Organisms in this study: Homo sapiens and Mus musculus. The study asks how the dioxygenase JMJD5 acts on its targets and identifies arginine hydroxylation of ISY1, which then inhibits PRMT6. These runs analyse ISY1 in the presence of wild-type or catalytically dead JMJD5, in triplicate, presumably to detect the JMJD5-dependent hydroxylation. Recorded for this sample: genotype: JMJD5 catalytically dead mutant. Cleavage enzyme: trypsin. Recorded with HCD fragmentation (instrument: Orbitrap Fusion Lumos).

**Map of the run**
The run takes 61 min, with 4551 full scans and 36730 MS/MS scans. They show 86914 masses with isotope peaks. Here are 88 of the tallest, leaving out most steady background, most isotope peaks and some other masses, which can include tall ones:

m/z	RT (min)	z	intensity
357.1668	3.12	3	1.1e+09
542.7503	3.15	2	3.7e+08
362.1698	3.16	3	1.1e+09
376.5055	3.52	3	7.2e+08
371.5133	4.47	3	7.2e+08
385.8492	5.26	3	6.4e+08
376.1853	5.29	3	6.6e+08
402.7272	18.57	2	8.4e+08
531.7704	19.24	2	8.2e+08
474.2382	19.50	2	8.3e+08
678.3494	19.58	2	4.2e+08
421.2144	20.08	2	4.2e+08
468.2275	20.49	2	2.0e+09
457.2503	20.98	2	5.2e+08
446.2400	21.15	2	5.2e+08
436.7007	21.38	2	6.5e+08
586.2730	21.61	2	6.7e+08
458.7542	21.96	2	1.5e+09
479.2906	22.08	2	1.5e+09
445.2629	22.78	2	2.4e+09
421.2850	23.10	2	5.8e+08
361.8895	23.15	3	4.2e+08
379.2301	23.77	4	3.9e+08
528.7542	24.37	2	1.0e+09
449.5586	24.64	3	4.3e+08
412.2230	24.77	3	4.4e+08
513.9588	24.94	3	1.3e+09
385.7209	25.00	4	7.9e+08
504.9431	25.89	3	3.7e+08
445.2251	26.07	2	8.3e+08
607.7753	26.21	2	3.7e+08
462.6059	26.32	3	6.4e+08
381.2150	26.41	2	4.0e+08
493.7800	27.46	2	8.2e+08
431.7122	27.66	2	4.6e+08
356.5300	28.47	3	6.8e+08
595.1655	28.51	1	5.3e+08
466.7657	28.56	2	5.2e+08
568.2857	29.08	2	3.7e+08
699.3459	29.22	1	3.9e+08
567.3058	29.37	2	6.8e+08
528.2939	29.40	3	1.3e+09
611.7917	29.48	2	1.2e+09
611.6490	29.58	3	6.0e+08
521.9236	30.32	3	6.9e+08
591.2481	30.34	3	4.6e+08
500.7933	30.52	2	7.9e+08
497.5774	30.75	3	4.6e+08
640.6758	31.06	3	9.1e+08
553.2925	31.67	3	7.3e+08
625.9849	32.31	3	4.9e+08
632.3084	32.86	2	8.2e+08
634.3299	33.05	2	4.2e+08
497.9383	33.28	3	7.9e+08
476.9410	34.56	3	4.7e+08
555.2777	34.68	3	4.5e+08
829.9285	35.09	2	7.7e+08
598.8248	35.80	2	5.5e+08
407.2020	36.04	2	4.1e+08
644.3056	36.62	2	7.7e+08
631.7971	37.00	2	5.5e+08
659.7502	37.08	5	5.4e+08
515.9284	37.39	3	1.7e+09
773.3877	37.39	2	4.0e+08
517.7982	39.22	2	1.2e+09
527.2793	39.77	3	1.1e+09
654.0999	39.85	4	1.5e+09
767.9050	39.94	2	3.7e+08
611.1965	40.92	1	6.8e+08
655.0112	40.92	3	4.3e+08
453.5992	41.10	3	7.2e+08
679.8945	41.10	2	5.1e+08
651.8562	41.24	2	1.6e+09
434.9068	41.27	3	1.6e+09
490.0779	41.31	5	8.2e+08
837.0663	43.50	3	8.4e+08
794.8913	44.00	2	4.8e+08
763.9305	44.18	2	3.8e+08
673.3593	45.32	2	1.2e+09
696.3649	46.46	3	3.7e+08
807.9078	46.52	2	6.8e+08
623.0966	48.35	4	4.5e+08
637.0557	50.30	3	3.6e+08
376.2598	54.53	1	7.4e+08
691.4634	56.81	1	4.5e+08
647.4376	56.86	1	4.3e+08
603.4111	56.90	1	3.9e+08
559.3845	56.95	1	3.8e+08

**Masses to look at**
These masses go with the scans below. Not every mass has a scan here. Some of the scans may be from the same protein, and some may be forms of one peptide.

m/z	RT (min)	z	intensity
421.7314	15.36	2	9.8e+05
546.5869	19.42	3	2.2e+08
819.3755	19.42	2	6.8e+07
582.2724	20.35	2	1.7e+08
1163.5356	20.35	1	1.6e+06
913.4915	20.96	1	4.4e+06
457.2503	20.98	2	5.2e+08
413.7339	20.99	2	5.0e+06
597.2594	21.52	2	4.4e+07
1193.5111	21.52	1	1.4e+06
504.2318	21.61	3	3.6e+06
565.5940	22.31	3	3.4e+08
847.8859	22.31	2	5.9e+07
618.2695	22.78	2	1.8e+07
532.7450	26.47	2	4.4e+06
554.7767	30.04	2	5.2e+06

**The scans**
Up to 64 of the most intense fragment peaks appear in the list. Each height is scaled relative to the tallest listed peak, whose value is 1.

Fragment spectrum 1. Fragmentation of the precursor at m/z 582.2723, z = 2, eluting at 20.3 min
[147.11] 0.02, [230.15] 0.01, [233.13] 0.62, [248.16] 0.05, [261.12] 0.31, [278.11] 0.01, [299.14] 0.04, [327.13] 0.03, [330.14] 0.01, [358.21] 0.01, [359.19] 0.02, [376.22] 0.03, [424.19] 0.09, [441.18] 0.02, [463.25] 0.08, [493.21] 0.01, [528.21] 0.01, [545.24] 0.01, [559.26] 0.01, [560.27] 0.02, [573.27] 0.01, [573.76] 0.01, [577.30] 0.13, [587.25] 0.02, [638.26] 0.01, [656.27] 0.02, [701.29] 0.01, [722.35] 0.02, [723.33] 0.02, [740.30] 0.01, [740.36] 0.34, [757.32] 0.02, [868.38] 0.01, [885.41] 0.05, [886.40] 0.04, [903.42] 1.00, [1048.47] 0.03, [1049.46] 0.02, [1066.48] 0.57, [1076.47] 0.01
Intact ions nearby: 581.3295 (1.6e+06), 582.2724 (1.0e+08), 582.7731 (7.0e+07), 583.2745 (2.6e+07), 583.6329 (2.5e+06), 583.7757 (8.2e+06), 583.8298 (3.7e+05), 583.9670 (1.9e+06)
Explained peaks: y1 = 147.11, y2-H2O = 230.15, a2 = 233.13, y2 = 248.16, b2 = 261.12, int YN = 278.11, int YY-CO = 299.14, int YY = 327.13, int NSQ = 330.14, y3-H2O = 358.21, y3-NH3 = 359.19, y3 = 376.22, b3 = 424.19, int YYN = 441.18, y4 = 463.25, int YNSQ = 493.21, int YYNS = 528.21, a4 = 559.26, y5-NH3 = 560.27, precursor-H2O++ = 573.27, precursor-NH3++ = 573.76, y5 = 577.30, b4 = 587.25, b5 = 701.29, y6-H2O = 722.35, y6-NH3 = 723.33, y6 = 740.36, y7-H2O = 885.41, y7-NH3 = 886.40, y7 = 903.42, y8-H2O = 1048.47, y8-NH3 = 1049.46, y8 = 1066.48
Peptide candidates:
* PYYYNSQTK 99%

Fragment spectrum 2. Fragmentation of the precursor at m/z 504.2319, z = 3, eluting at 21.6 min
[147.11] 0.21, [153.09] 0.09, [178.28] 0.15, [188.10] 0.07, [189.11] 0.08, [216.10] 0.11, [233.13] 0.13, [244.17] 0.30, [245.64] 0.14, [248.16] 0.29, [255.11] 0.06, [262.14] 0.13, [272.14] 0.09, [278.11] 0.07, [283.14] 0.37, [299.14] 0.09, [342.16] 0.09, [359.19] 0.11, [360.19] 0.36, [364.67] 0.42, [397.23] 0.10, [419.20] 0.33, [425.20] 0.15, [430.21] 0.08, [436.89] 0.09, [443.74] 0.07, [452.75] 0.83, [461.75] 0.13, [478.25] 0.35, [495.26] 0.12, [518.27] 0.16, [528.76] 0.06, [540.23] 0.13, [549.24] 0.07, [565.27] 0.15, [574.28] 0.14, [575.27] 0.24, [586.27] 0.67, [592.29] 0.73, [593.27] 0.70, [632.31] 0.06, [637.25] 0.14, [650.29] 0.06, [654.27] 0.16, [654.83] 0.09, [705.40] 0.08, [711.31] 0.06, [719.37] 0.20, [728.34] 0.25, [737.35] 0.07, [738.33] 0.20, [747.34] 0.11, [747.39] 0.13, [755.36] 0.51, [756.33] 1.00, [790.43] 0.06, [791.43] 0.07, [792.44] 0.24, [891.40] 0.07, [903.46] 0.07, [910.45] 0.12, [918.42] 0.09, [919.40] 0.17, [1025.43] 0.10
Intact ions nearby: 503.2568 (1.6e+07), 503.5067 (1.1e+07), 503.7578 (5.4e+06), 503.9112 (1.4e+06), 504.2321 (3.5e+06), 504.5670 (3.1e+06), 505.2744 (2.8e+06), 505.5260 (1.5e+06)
Explained peaks: y1 = 147.11, y3++ = 189.11, y2 = 248.16, y3-H2O = 359.19, b4 = 430.21, y4 = 478.25, a5 = 565.27, y5-H2O = 574.28, y5 = 592.29, b5 = 593.27, a6 = 728.34, y6-H2O = 737.35, y6 = 755.36, b6 = 756.33, a7 = 891.40, y7 = 918.42, b7 = 919.40
Peptide candidates:
* DGRTYYYNTETK 98%

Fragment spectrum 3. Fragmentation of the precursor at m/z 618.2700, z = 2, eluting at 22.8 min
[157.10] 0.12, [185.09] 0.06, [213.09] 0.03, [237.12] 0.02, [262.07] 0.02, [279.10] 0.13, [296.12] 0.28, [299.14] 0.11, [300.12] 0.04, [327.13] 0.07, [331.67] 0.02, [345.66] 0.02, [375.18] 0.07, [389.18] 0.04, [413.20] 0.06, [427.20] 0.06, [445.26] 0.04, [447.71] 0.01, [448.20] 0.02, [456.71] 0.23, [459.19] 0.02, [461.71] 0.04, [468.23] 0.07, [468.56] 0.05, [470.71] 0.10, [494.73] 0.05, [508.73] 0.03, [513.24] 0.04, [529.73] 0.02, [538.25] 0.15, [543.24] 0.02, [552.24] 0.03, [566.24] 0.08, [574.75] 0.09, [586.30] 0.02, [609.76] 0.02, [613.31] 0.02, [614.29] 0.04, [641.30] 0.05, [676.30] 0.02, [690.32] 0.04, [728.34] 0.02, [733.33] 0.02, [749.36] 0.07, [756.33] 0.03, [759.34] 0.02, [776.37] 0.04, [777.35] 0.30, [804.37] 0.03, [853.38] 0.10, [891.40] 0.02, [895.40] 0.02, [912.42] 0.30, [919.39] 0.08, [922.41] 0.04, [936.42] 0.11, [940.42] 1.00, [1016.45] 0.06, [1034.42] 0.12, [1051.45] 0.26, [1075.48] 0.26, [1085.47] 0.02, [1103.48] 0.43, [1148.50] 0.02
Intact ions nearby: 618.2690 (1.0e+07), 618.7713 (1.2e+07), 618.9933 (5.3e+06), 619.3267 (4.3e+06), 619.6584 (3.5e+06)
Explained peaks: a2 = 157.10, b2 = 185.09, int PD = 213.09, y2-NH3 = 279.10, y2 = 296.12, int YY-CO = 299.14, b3 = 300.12, int YY = 327.13, b7++ = 389.18, y3 = 459.19, b8-H2O++ = 461.71, b8++ = 470.71, b5 = 513.24, b9-H2O++ = 543.24, b9++ = 552.24, y9-NH3++ = 566.24, y9++ = 574.75, a6 = 586.30, precursor-NH3++ = 609.76, b6 = 614.29, int PDGRTY = 690.32, a7 = 749.36, b7-H2O = 759.34, b7 = 777.35, a8 = 912.42, y7-NH3 = 919.39, b8-H2O = 922.41, y7 = 936.42, b8 = 940.42, y8-NH3 = 1034.42, y8 = 1051.45, a9 = 1075.48, b9-H2O = 1085.47, b9 = 1103.48, y9 = 1148.50
Peptide candidates:
* SPDGRTYYYN 99%

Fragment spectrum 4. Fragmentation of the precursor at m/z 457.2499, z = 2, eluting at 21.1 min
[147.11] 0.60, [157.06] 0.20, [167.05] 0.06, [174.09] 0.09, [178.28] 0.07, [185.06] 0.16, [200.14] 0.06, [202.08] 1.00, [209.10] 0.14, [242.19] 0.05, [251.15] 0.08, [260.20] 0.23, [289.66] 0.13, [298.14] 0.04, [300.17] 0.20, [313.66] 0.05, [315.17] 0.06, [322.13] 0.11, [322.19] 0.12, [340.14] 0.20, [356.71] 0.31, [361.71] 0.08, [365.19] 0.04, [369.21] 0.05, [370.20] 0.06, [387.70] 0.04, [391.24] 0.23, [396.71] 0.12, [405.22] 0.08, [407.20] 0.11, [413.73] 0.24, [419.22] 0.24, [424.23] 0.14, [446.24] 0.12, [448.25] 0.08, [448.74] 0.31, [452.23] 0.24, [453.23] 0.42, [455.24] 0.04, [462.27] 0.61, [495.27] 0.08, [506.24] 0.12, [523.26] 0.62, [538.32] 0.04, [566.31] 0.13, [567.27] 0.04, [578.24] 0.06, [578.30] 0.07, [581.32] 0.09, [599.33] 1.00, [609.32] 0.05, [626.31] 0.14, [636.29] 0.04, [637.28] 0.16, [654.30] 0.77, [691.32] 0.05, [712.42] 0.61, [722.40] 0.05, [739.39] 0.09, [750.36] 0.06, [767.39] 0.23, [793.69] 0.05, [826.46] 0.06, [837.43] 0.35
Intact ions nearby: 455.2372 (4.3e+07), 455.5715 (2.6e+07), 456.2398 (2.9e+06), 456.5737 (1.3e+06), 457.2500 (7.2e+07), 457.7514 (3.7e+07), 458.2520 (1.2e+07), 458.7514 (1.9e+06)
Explained peaks: y1 = 147.11, a2 = 174.09, b2-NH3 = 185.06, b2 = 202.08, int HA = 209.10, y2-H2O = 242.19, int LH = 251.15, y2 = 260.20, b3-NH3 = 298.14, y5++ = 300.17, b3 = 315.17, int LHA = 322.19, int HAM = 340.14, y6++ = 356.71, int NLH = 365.19, y3 = 391.24, y7-NH3++ = 405.22, y7++ = 413.73, a4 = 424.23, precursor-H2O++ = 448.25, precursor-NH3++ = 448.74, b4 = 452.23, int LHAM = 453.23, y4 = 462.27, a5 = 495.27, b5-NH3 = 506.24, b5 = 523.26, y5 = 599.33, a6 = 626.31, b6-H2O = 636.29, b6-NH3 = 637.28, b6 = 654.30, y6 = 712.42, a7 = 739.39, b7-NH3 = 750.36, b7 = 767.39, y7 = 826.46
Peptide candidates:
* SNLHAMIK 99%

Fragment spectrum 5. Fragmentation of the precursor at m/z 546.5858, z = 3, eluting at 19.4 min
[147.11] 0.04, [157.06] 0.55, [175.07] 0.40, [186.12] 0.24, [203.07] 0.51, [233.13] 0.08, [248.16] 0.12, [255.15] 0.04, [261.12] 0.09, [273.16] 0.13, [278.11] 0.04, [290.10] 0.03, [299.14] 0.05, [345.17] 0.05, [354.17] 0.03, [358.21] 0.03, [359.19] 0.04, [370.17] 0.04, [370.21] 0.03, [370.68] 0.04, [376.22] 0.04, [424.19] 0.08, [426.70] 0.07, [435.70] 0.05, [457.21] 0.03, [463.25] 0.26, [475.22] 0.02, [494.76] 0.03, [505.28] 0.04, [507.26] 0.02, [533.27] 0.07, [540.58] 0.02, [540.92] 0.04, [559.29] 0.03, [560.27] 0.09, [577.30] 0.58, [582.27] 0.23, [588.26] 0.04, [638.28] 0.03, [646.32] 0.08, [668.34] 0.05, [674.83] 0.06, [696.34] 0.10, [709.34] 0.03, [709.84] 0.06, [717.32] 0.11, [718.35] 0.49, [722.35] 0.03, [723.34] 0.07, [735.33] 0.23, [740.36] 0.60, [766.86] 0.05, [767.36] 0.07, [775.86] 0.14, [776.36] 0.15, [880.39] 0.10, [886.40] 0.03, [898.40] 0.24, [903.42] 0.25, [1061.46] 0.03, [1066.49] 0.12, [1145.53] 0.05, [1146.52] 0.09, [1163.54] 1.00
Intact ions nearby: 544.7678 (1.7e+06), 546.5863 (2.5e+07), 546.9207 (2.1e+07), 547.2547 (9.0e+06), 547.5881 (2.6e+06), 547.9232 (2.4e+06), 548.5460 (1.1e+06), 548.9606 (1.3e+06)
Against scan 1, this peptide measures about 474.21 Da heavier. Shared peaks include that scan's y1, y2, y3, y4, y5, y6, y7 and y8. Shifted by that mass: that scan's b2 to 735.33 (b7 here), b3 to 898.40 (b8 here), b4 to 1061.46 (b9 here).
Explained peaks: y1 = 147.11, a2 = 175.07, int GK = 186.12, b2 = 203.07, int PY-CO = 233.13, y2 = 248.16, int SGK-H2O = 255.15, int PY = 261.12, int SGK = 273.16, int YN = 278.11, b3 = 290.10, y3-H2O = 358.21, y3-NH3 = 359.19, int SGKP = 370.21, y6++ = 370.68, y3 = 376.22, int PYY = 424.19, b5-H2O = 457.21, y4 = 463.25, b5 = 475.22, precursor-H2O+++ = 540.58, precursor-H2O+++ iso1 = 540.92, y5-H2O = 559.29, y5-NH3 = 560.27, y5 = 577.30, y9++ = 582.27, y10++ = 646.32, y11++ = 674.83, y12-H2O++ = 709.34, y12-NH3++ = 709.84, b7-H2O = 717.32, y12++ = 718.35, y6-H2O = 722.35, y6-NH3 = 723.34, b7 = 735.33, y6 = 740.36, y13-H2O++ = 766.86, y13-NH3++ = 767.36, y13++ = 775.86, y13++ iso1 = 776.36, b8-H2O = 880.39, y7-NH3 = 886.40, b8 = 898.40, y7 = 903.42, b9 = 1061.46, y8 = 1066.49, y9-H2O = 1145.53, y9-NH3 = 1146.52, y9 = 1163.54
Peptide candidates:
* SDSGKPYYYNSQTK 99%

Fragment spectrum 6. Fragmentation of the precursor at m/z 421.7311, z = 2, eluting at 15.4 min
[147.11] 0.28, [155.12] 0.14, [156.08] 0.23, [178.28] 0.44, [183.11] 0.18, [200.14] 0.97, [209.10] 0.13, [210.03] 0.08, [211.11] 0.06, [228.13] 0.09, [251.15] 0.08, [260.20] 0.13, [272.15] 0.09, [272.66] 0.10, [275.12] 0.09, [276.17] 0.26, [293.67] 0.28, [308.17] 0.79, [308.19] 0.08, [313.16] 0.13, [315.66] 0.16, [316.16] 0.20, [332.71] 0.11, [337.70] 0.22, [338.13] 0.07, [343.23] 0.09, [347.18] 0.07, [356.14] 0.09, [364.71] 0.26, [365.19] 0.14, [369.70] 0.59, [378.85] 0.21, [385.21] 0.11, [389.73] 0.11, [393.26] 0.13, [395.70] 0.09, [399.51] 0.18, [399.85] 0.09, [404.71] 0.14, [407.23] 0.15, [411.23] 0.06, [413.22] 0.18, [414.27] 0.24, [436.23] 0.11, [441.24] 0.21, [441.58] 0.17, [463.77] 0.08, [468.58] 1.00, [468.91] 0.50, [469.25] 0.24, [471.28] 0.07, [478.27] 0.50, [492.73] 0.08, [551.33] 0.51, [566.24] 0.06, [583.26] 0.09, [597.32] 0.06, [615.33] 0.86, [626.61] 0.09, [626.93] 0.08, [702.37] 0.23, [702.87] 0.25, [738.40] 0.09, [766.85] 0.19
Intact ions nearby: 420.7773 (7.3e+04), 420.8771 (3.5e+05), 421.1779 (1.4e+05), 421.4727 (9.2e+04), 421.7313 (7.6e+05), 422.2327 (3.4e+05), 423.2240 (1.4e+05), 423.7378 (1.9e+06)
Against scan 4, this peptide measures about 71.04 Da lighter. The peaks in common include scan 4's y1 and y2. Shifted by that mass: that scan's b6 to 583.26 (b5 here).
Explained peaks: y1 = 147.11, a2 = 200.14, b2-NH3 = 211.11, b2 = 228.13, y2 = 260.20, y5-CH4SO++ = 276.17, y5++ = 308.17, y6-CH4SO++ = 332.71, y3-CH4SO = 343.23, b3-H2O = 347.18, int HAM[Oxidation] = 356.14, y6++ = 364.71, b3 = 365.19, precursor-CH4SO++ = 389.73, y3 = 407.23, precursor-NH3++ = 413.22, y4-CH4SO = 414.27, b4 = 436.23, y4 = 478.27, y5-CH4SO = 551.33, b5-NH3 = 566.24, b5 = 583.26, y5 = 615.33
Peptide candidates:
* NLHAM[Oxidation]IK 99%

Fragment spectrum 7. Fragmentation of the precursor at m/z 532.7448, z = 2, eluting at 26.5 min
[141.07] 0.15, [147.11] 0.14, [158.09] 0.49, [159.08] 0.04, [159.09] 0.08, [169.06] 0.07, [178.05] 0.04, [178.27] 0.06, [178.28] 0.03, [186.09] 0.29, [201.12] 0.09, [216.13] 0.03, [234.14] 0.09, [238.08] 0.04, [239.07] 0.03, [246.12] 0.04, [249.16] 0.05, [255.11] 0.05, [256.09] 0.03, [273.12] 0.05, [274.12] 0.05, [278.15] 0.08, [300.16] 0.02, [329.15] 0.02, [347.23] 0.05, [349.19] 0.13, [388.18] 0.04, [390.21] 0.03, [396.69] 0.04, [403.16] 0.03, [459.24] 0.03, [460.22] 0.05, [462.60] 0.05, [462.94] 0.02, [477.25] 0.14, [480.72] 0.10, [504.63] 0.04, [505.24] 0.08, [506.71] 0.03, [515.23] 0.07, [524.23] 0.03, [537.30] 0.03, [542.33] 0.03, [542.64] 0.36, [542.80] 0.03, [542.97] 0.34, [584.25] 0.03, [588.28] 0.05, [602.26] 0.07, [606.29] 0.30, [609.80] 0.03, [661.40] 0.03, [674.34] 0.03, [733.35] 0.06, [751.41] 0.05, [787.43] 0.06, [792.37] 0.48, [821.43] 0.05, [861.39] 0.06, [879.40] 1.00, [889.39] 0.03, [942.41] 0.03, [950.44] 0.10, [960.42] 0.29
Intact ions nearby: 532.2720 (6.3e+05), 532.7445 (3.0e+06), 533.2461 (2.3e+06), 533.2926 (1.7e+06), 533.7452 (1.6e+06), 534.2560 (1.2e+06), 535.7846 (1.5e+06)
Explained peaks: int AS-H2O = 141.07, y1 = 147.11, a2 = 158.09, int AS = 159.08, W immonium = 159.09, b2-NH3 = 169.06, b2 = 186.09, int SW-CO = 246.12, b3-H2O = 255.11, b3-NH3 = 256.09, b3 = 273.12, int SW = 274.12, y2 = 278.15, int EQA = 329.15, y3 = 349.19, y6-NH3++ = 388.18, y6++ = 396.69, int SWE = 403.16, y4-H2O = 459.24, y4-NH3 = 460.22, y4 = 477.25, int WEQA = 515.23, precursor-NH3++ = 524.23, y5-H2O = 588.28, y5 = 606.29, y6 = 792.37, y7-H2O = 861.39, y7 = 879.40, y8 = 950.44
Peptide candidates:
* NASWEQAMK 99%

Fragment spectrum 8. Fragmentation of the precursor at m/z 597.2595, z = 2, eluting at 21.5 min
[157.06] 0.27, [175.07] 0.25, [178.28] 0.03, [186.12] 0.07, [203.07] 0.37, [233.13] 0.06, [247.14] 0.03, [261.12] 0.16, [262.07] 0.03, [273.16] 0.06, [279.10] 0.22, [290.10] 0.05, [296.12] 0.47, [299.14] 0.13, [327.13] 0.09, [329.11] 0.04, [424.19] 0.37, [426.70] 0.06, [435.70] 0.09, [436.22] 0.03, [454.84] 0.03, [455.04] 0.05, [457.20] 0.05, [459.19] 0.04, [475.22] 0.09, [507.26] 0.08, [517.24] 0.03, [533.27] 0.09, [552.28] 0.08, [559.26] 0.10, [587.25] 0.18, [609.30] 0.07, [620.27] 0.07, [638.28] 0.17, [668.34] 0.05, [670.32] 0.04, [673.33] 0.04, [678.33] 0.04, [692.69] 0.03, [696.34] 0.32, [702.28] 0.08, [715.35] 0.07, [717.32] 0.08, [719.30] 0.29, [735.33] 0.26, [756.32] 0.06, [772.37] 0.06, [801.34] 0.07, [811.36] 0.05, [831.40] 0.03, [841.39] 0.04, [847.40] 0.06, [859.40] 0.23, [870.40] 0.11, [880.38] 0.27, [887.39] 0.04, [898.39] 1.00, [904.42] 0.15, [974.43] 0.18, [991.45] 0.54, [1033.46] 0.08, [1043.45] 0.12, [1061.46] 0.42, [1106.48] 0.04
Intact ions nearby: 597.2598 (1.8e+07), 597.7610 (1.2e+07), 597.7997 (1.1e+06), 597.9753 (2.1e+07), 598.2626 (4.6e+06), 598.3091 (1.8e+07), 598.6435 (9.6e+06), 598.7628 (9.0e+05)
Relative to scan 5, the neutral mass is about 444.23 Da lighter. Recurring here: that scan's b2, b3, b5, b7, b8 and b9. Shifted by that mass: that scan's y6 to 296.12 (y2 here), y7 to 459.19 (y3 here), y9 to 719.30 (y5 here).
Explained peaks: a2 = 175.07, int GK = 186.12, b2 = 203.07, int PY-CO = 233.13, int PY = 261.12, int SGK = 273.16, y2-NH3 = 279.10, b3 = 290.10, y2 = 296.12, int YY-CO = 299.14, int YY = 327.13, b4-H2O = 329.11, int PYY = 424.19, b5-H2O = 457.20, y3 = 459.19, b5 = 475.22, int KPYY = 552.28, int PYYY = 587.25, y5-NH3 = 702.28, b7-H2O = 717.32, y5 = 719.30, b7 = 735.33, y6 = 847.40, a8 = 870.40, b8-H2O = 880.38, y7-NH3 = 887.39, b8 = 898.39, y7 = 904.42, y8-NH3 = 974.43, y8 = 991.45, a9 = 1033.46, b9-H2O = 1043.45, b9 = 1061.46, y9 = 1106.48
Peptide candidates:
* SDSGKPYYYN 99%

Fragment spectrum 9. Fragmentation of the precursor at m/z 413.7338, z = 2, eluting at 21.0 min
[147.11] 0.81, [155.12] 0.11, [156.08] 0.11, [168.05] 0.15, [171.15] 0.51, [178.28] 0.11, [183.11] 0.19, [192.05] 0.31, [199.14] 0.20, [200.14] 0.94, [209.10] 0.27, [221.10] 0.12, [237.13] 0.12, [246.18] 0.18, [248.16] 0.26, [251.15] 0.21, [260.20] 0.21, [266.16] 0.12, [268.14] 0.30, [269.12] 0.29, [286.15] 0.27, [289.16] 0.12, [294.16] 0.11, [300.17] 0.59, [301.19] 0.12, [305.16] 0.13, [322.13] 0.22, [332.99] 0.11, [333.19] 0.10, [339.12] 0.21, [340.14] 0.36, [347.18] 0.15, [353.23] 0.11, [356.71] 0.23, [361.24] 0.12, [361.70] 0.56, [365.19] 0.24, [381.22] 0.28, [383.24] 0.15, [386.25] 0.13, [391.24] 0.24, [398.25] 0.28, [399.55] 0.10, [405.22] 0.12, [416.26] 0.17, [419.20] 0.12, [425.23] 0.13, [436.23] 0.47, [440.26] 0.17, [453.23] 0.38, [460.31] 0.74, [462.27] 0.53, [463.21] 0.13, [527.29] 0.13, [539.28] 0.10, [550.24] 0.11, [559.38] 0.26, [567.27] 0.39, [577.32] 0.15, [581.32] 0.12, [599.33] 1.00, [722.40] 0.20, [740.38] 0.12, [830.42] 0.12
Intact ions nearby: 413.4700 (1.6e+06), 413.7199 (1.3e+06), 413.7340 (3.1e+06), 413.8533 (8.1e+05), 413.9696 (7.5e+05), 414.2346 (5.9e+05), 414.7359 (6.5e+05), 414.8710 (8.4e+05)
Relative to scan 6, this peptide measures about 15.99 Da lighter. Recurring here: that scan's b3, b4, y1 and y2. Shifted by that mass, divided by the ion's charge: scan 6's b5 to 567.27, y3 to 391.24, y4 to 462.27, y5 to 599.33, y5++ to 300.17.
Explained peaks: y1 = 147.11, a2 = 200.14, y2 = 260.20, y5++ = 300.17, int HAM = 340.14, b3-H2O = 347.18, y6++ = 356.71, b3 = 365.19, y3 = 391.24, precursor-NH3++ = 405.22, b4-NH3 = 419.20, b4 = 436.23, int LHAM = 453.23, y4 = 462.27, a5 = 539.28, b5-NH3 = 550.24, b5 = 567.27, y5 = 599.33
Peptide candidates:
* NLHAMIK 99%

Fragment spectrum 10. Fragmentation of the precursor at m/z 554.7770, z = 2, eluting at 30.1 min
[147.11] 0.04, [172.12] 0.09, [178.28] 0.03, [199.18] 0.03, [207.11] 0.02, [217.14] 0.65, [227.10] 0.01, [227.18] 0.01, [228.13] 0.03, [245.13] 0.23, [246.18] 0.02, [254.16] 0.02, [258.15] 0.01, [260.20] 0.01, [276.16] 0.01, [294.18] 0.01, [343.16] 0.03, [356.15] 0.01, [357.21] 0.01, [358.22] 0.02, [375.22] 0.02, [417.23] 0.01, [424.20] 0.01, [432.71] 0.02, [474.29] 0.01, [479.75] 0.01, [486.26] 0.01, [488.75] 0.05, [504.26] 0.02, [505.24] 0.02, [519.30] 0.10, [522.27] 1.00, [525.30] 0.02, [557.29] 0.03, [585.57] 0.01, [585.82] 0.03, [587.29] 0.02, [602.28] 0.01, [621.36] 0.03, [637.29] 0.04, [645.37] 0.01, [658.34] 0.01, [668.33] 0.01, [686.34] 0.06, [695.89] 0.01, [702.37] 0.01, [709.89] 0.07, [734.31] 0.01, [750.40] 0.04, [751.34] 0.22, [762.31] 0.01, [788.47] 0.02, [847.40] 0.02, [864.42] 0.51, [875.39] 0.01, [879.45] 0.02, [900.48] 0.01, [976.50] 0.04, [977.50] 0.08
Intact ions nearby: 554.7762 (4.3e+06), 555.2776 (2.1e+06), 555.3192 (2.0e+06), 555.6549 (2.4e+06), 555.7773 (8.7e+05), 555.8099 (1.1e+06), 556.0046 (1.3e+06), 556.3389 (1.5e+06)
Explained peaks: int II-CO = 199.18, a2 = 217.14, int II = 227.18, int IN = 228.13, b2 = 245.13, int PR = 254.16, int IND = 343.16, b3 = 358.22, int PRY = 417.23, y7-NH3++ = 424.20, y7++ = 432.71, y4-H2O = 504.26, y4-NH3 = 505.24, y4 = 522.27, b5 = 587.29, y5 = 637.29, y6-NH3 = 734.31, y6 = 751.34, y7-NH3 = 847.40, y7 = 864.42, y8 = 977.50
Peptide candidates:
* MIINDPRYS 99%

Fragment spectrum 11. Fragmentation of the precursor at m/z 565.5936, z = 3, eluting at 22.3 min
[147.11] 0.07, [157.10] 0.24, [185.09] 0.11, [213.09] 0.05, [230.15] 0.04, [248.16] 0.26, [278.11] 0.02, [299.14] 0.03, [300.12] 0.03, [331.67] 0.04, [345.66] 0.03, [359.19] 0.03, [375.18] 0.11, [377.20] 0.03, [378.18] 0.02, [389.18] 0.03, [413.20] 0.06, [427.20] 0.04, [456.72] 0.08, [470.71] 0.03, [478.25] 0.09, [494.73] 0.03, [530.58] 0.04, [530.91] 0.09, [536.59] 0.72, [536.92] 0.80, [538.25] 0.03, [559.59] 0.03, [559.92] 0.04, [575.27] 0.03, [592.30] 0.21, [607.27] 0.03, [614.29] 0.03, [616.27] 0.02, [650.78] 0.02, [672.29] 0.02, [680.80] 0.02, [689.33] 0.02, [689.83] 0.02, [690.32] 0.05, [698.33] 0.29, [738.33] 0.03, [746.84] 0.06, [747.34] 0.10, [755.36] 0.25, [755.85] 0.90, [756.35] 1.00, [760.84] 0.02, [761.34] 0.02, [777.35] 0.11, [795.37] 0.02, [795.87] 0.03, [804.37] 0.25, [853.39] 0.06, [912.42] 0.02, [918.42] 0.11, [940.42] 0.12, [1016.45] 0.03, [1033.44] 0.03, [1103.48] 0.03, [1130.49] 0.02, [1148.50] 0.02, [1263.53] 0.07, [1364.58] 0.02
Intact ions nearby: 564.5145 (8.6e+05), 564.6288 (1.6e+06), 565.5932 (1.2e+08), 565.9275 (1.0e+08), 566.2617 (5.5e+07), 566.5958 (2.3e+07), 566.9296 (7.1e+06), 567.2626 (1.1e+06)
Against scan 2, this peptide measures about 184.09 Da heavier. The peaks in common include scan 2's y1, y2, y4, y5, y6 and y7. Shifted by that mass: scan 2's b4 to 614.29 (b6 here), b5 to 777.35 (b7 here), b6 to 940.42 (b8 here), b7 to 1103.48 (b9 here).
Explained peaks: y1 = 147.11, a2 = 157.10, b2 = 185.09, int PD = 213.09, y2-H2O = 230.15, y2 = 248.16, int YN = 278.11, b3 = 300.12, y3-H2O = 359.19, y3 = 377.20, y6++ = 378.18, b7++ = 389.18, b8++ = 470.71, y4 = 478.25, y13+++ = 536.59, y13+++ iso1 = 536.92, precursor-H2O+++ = 559.59, precursor-NH3+++ = 559.92, y5-NH3 = 575.27, y5 = 592.30, b6 = 614.29, b11-H2O++ = 650.78, y11-H2O++ = 689.33, y11-NH3++ = 689.83, int PDGRTY = 690.32, y11++ = 698.33, y6-NH3 = 738.33, y12-H2O++ = 746.84, y12-NH3++ = 747.34, y6 = 755.36, y12++ = 755.85, y12++ iso1 = 756.35, b7 = 777.35, y13-H2O++ = 795.37, y13-NH3++ = 795.87, y13++ = 804.37, a8 = 912.42, y7 = 918.42, b8 = 940.42, b9 = 1103.48
Peptide candidates:
* SPDGRTYYYNTETK 99%

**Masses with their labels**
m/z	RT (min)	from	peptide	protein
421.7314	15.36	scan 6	NLHAM[Oxidation]IK	PRPF40A
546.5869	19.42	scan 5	SDSGKPYYYNSQTK	PRPF40A
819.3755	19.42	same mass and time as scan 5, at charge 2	SDSGKPYYYNSQTK	PRPF40A
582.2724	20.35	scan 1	PYYYNSQTK	PRPF40A
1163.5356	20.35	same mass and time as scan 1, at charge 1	PYYYNSQTK	PRPF40A
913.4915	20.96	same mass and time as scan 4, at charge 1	SNLHAMIK	PRPF40A
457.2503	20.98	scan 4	SNLHAMIK	PRPF40A
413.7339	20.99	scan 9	NLHAMIK	PRPF40A
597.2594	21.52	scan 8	SDSGKPYYYN	PRPF40A
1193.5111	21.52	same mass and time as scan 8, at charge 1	SDSGKPYYYN	PRPF40A
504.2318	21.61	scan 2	DGRTYYYNTETK	PRPF40A
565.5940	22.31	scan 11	SPDGRTYYYNTETK	PRPF40A
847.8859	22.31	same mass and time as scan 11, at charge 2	SPDGRTYYYNTETK	PRPF40A
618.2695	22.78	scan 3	SPDGRTYYYN	PRPF40A
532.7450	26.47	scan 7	NASWEQAMK	PRPF40A (or a close relative)
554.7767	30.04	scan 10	MIINDPRYS	PRPF40A

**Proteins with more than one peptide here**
- Scans 1, 2, 3, 4, 5, 6, 7, 8, 9, 10 and 11: 10 peptides of Pre-mRNA-processing factor 40 homolog A (PRPF40A, O75400). These scans cover residues 151-164, 192-205, 234-241 and 412-429 of its 957 residues. 1 of the peptides could also come from a close relative.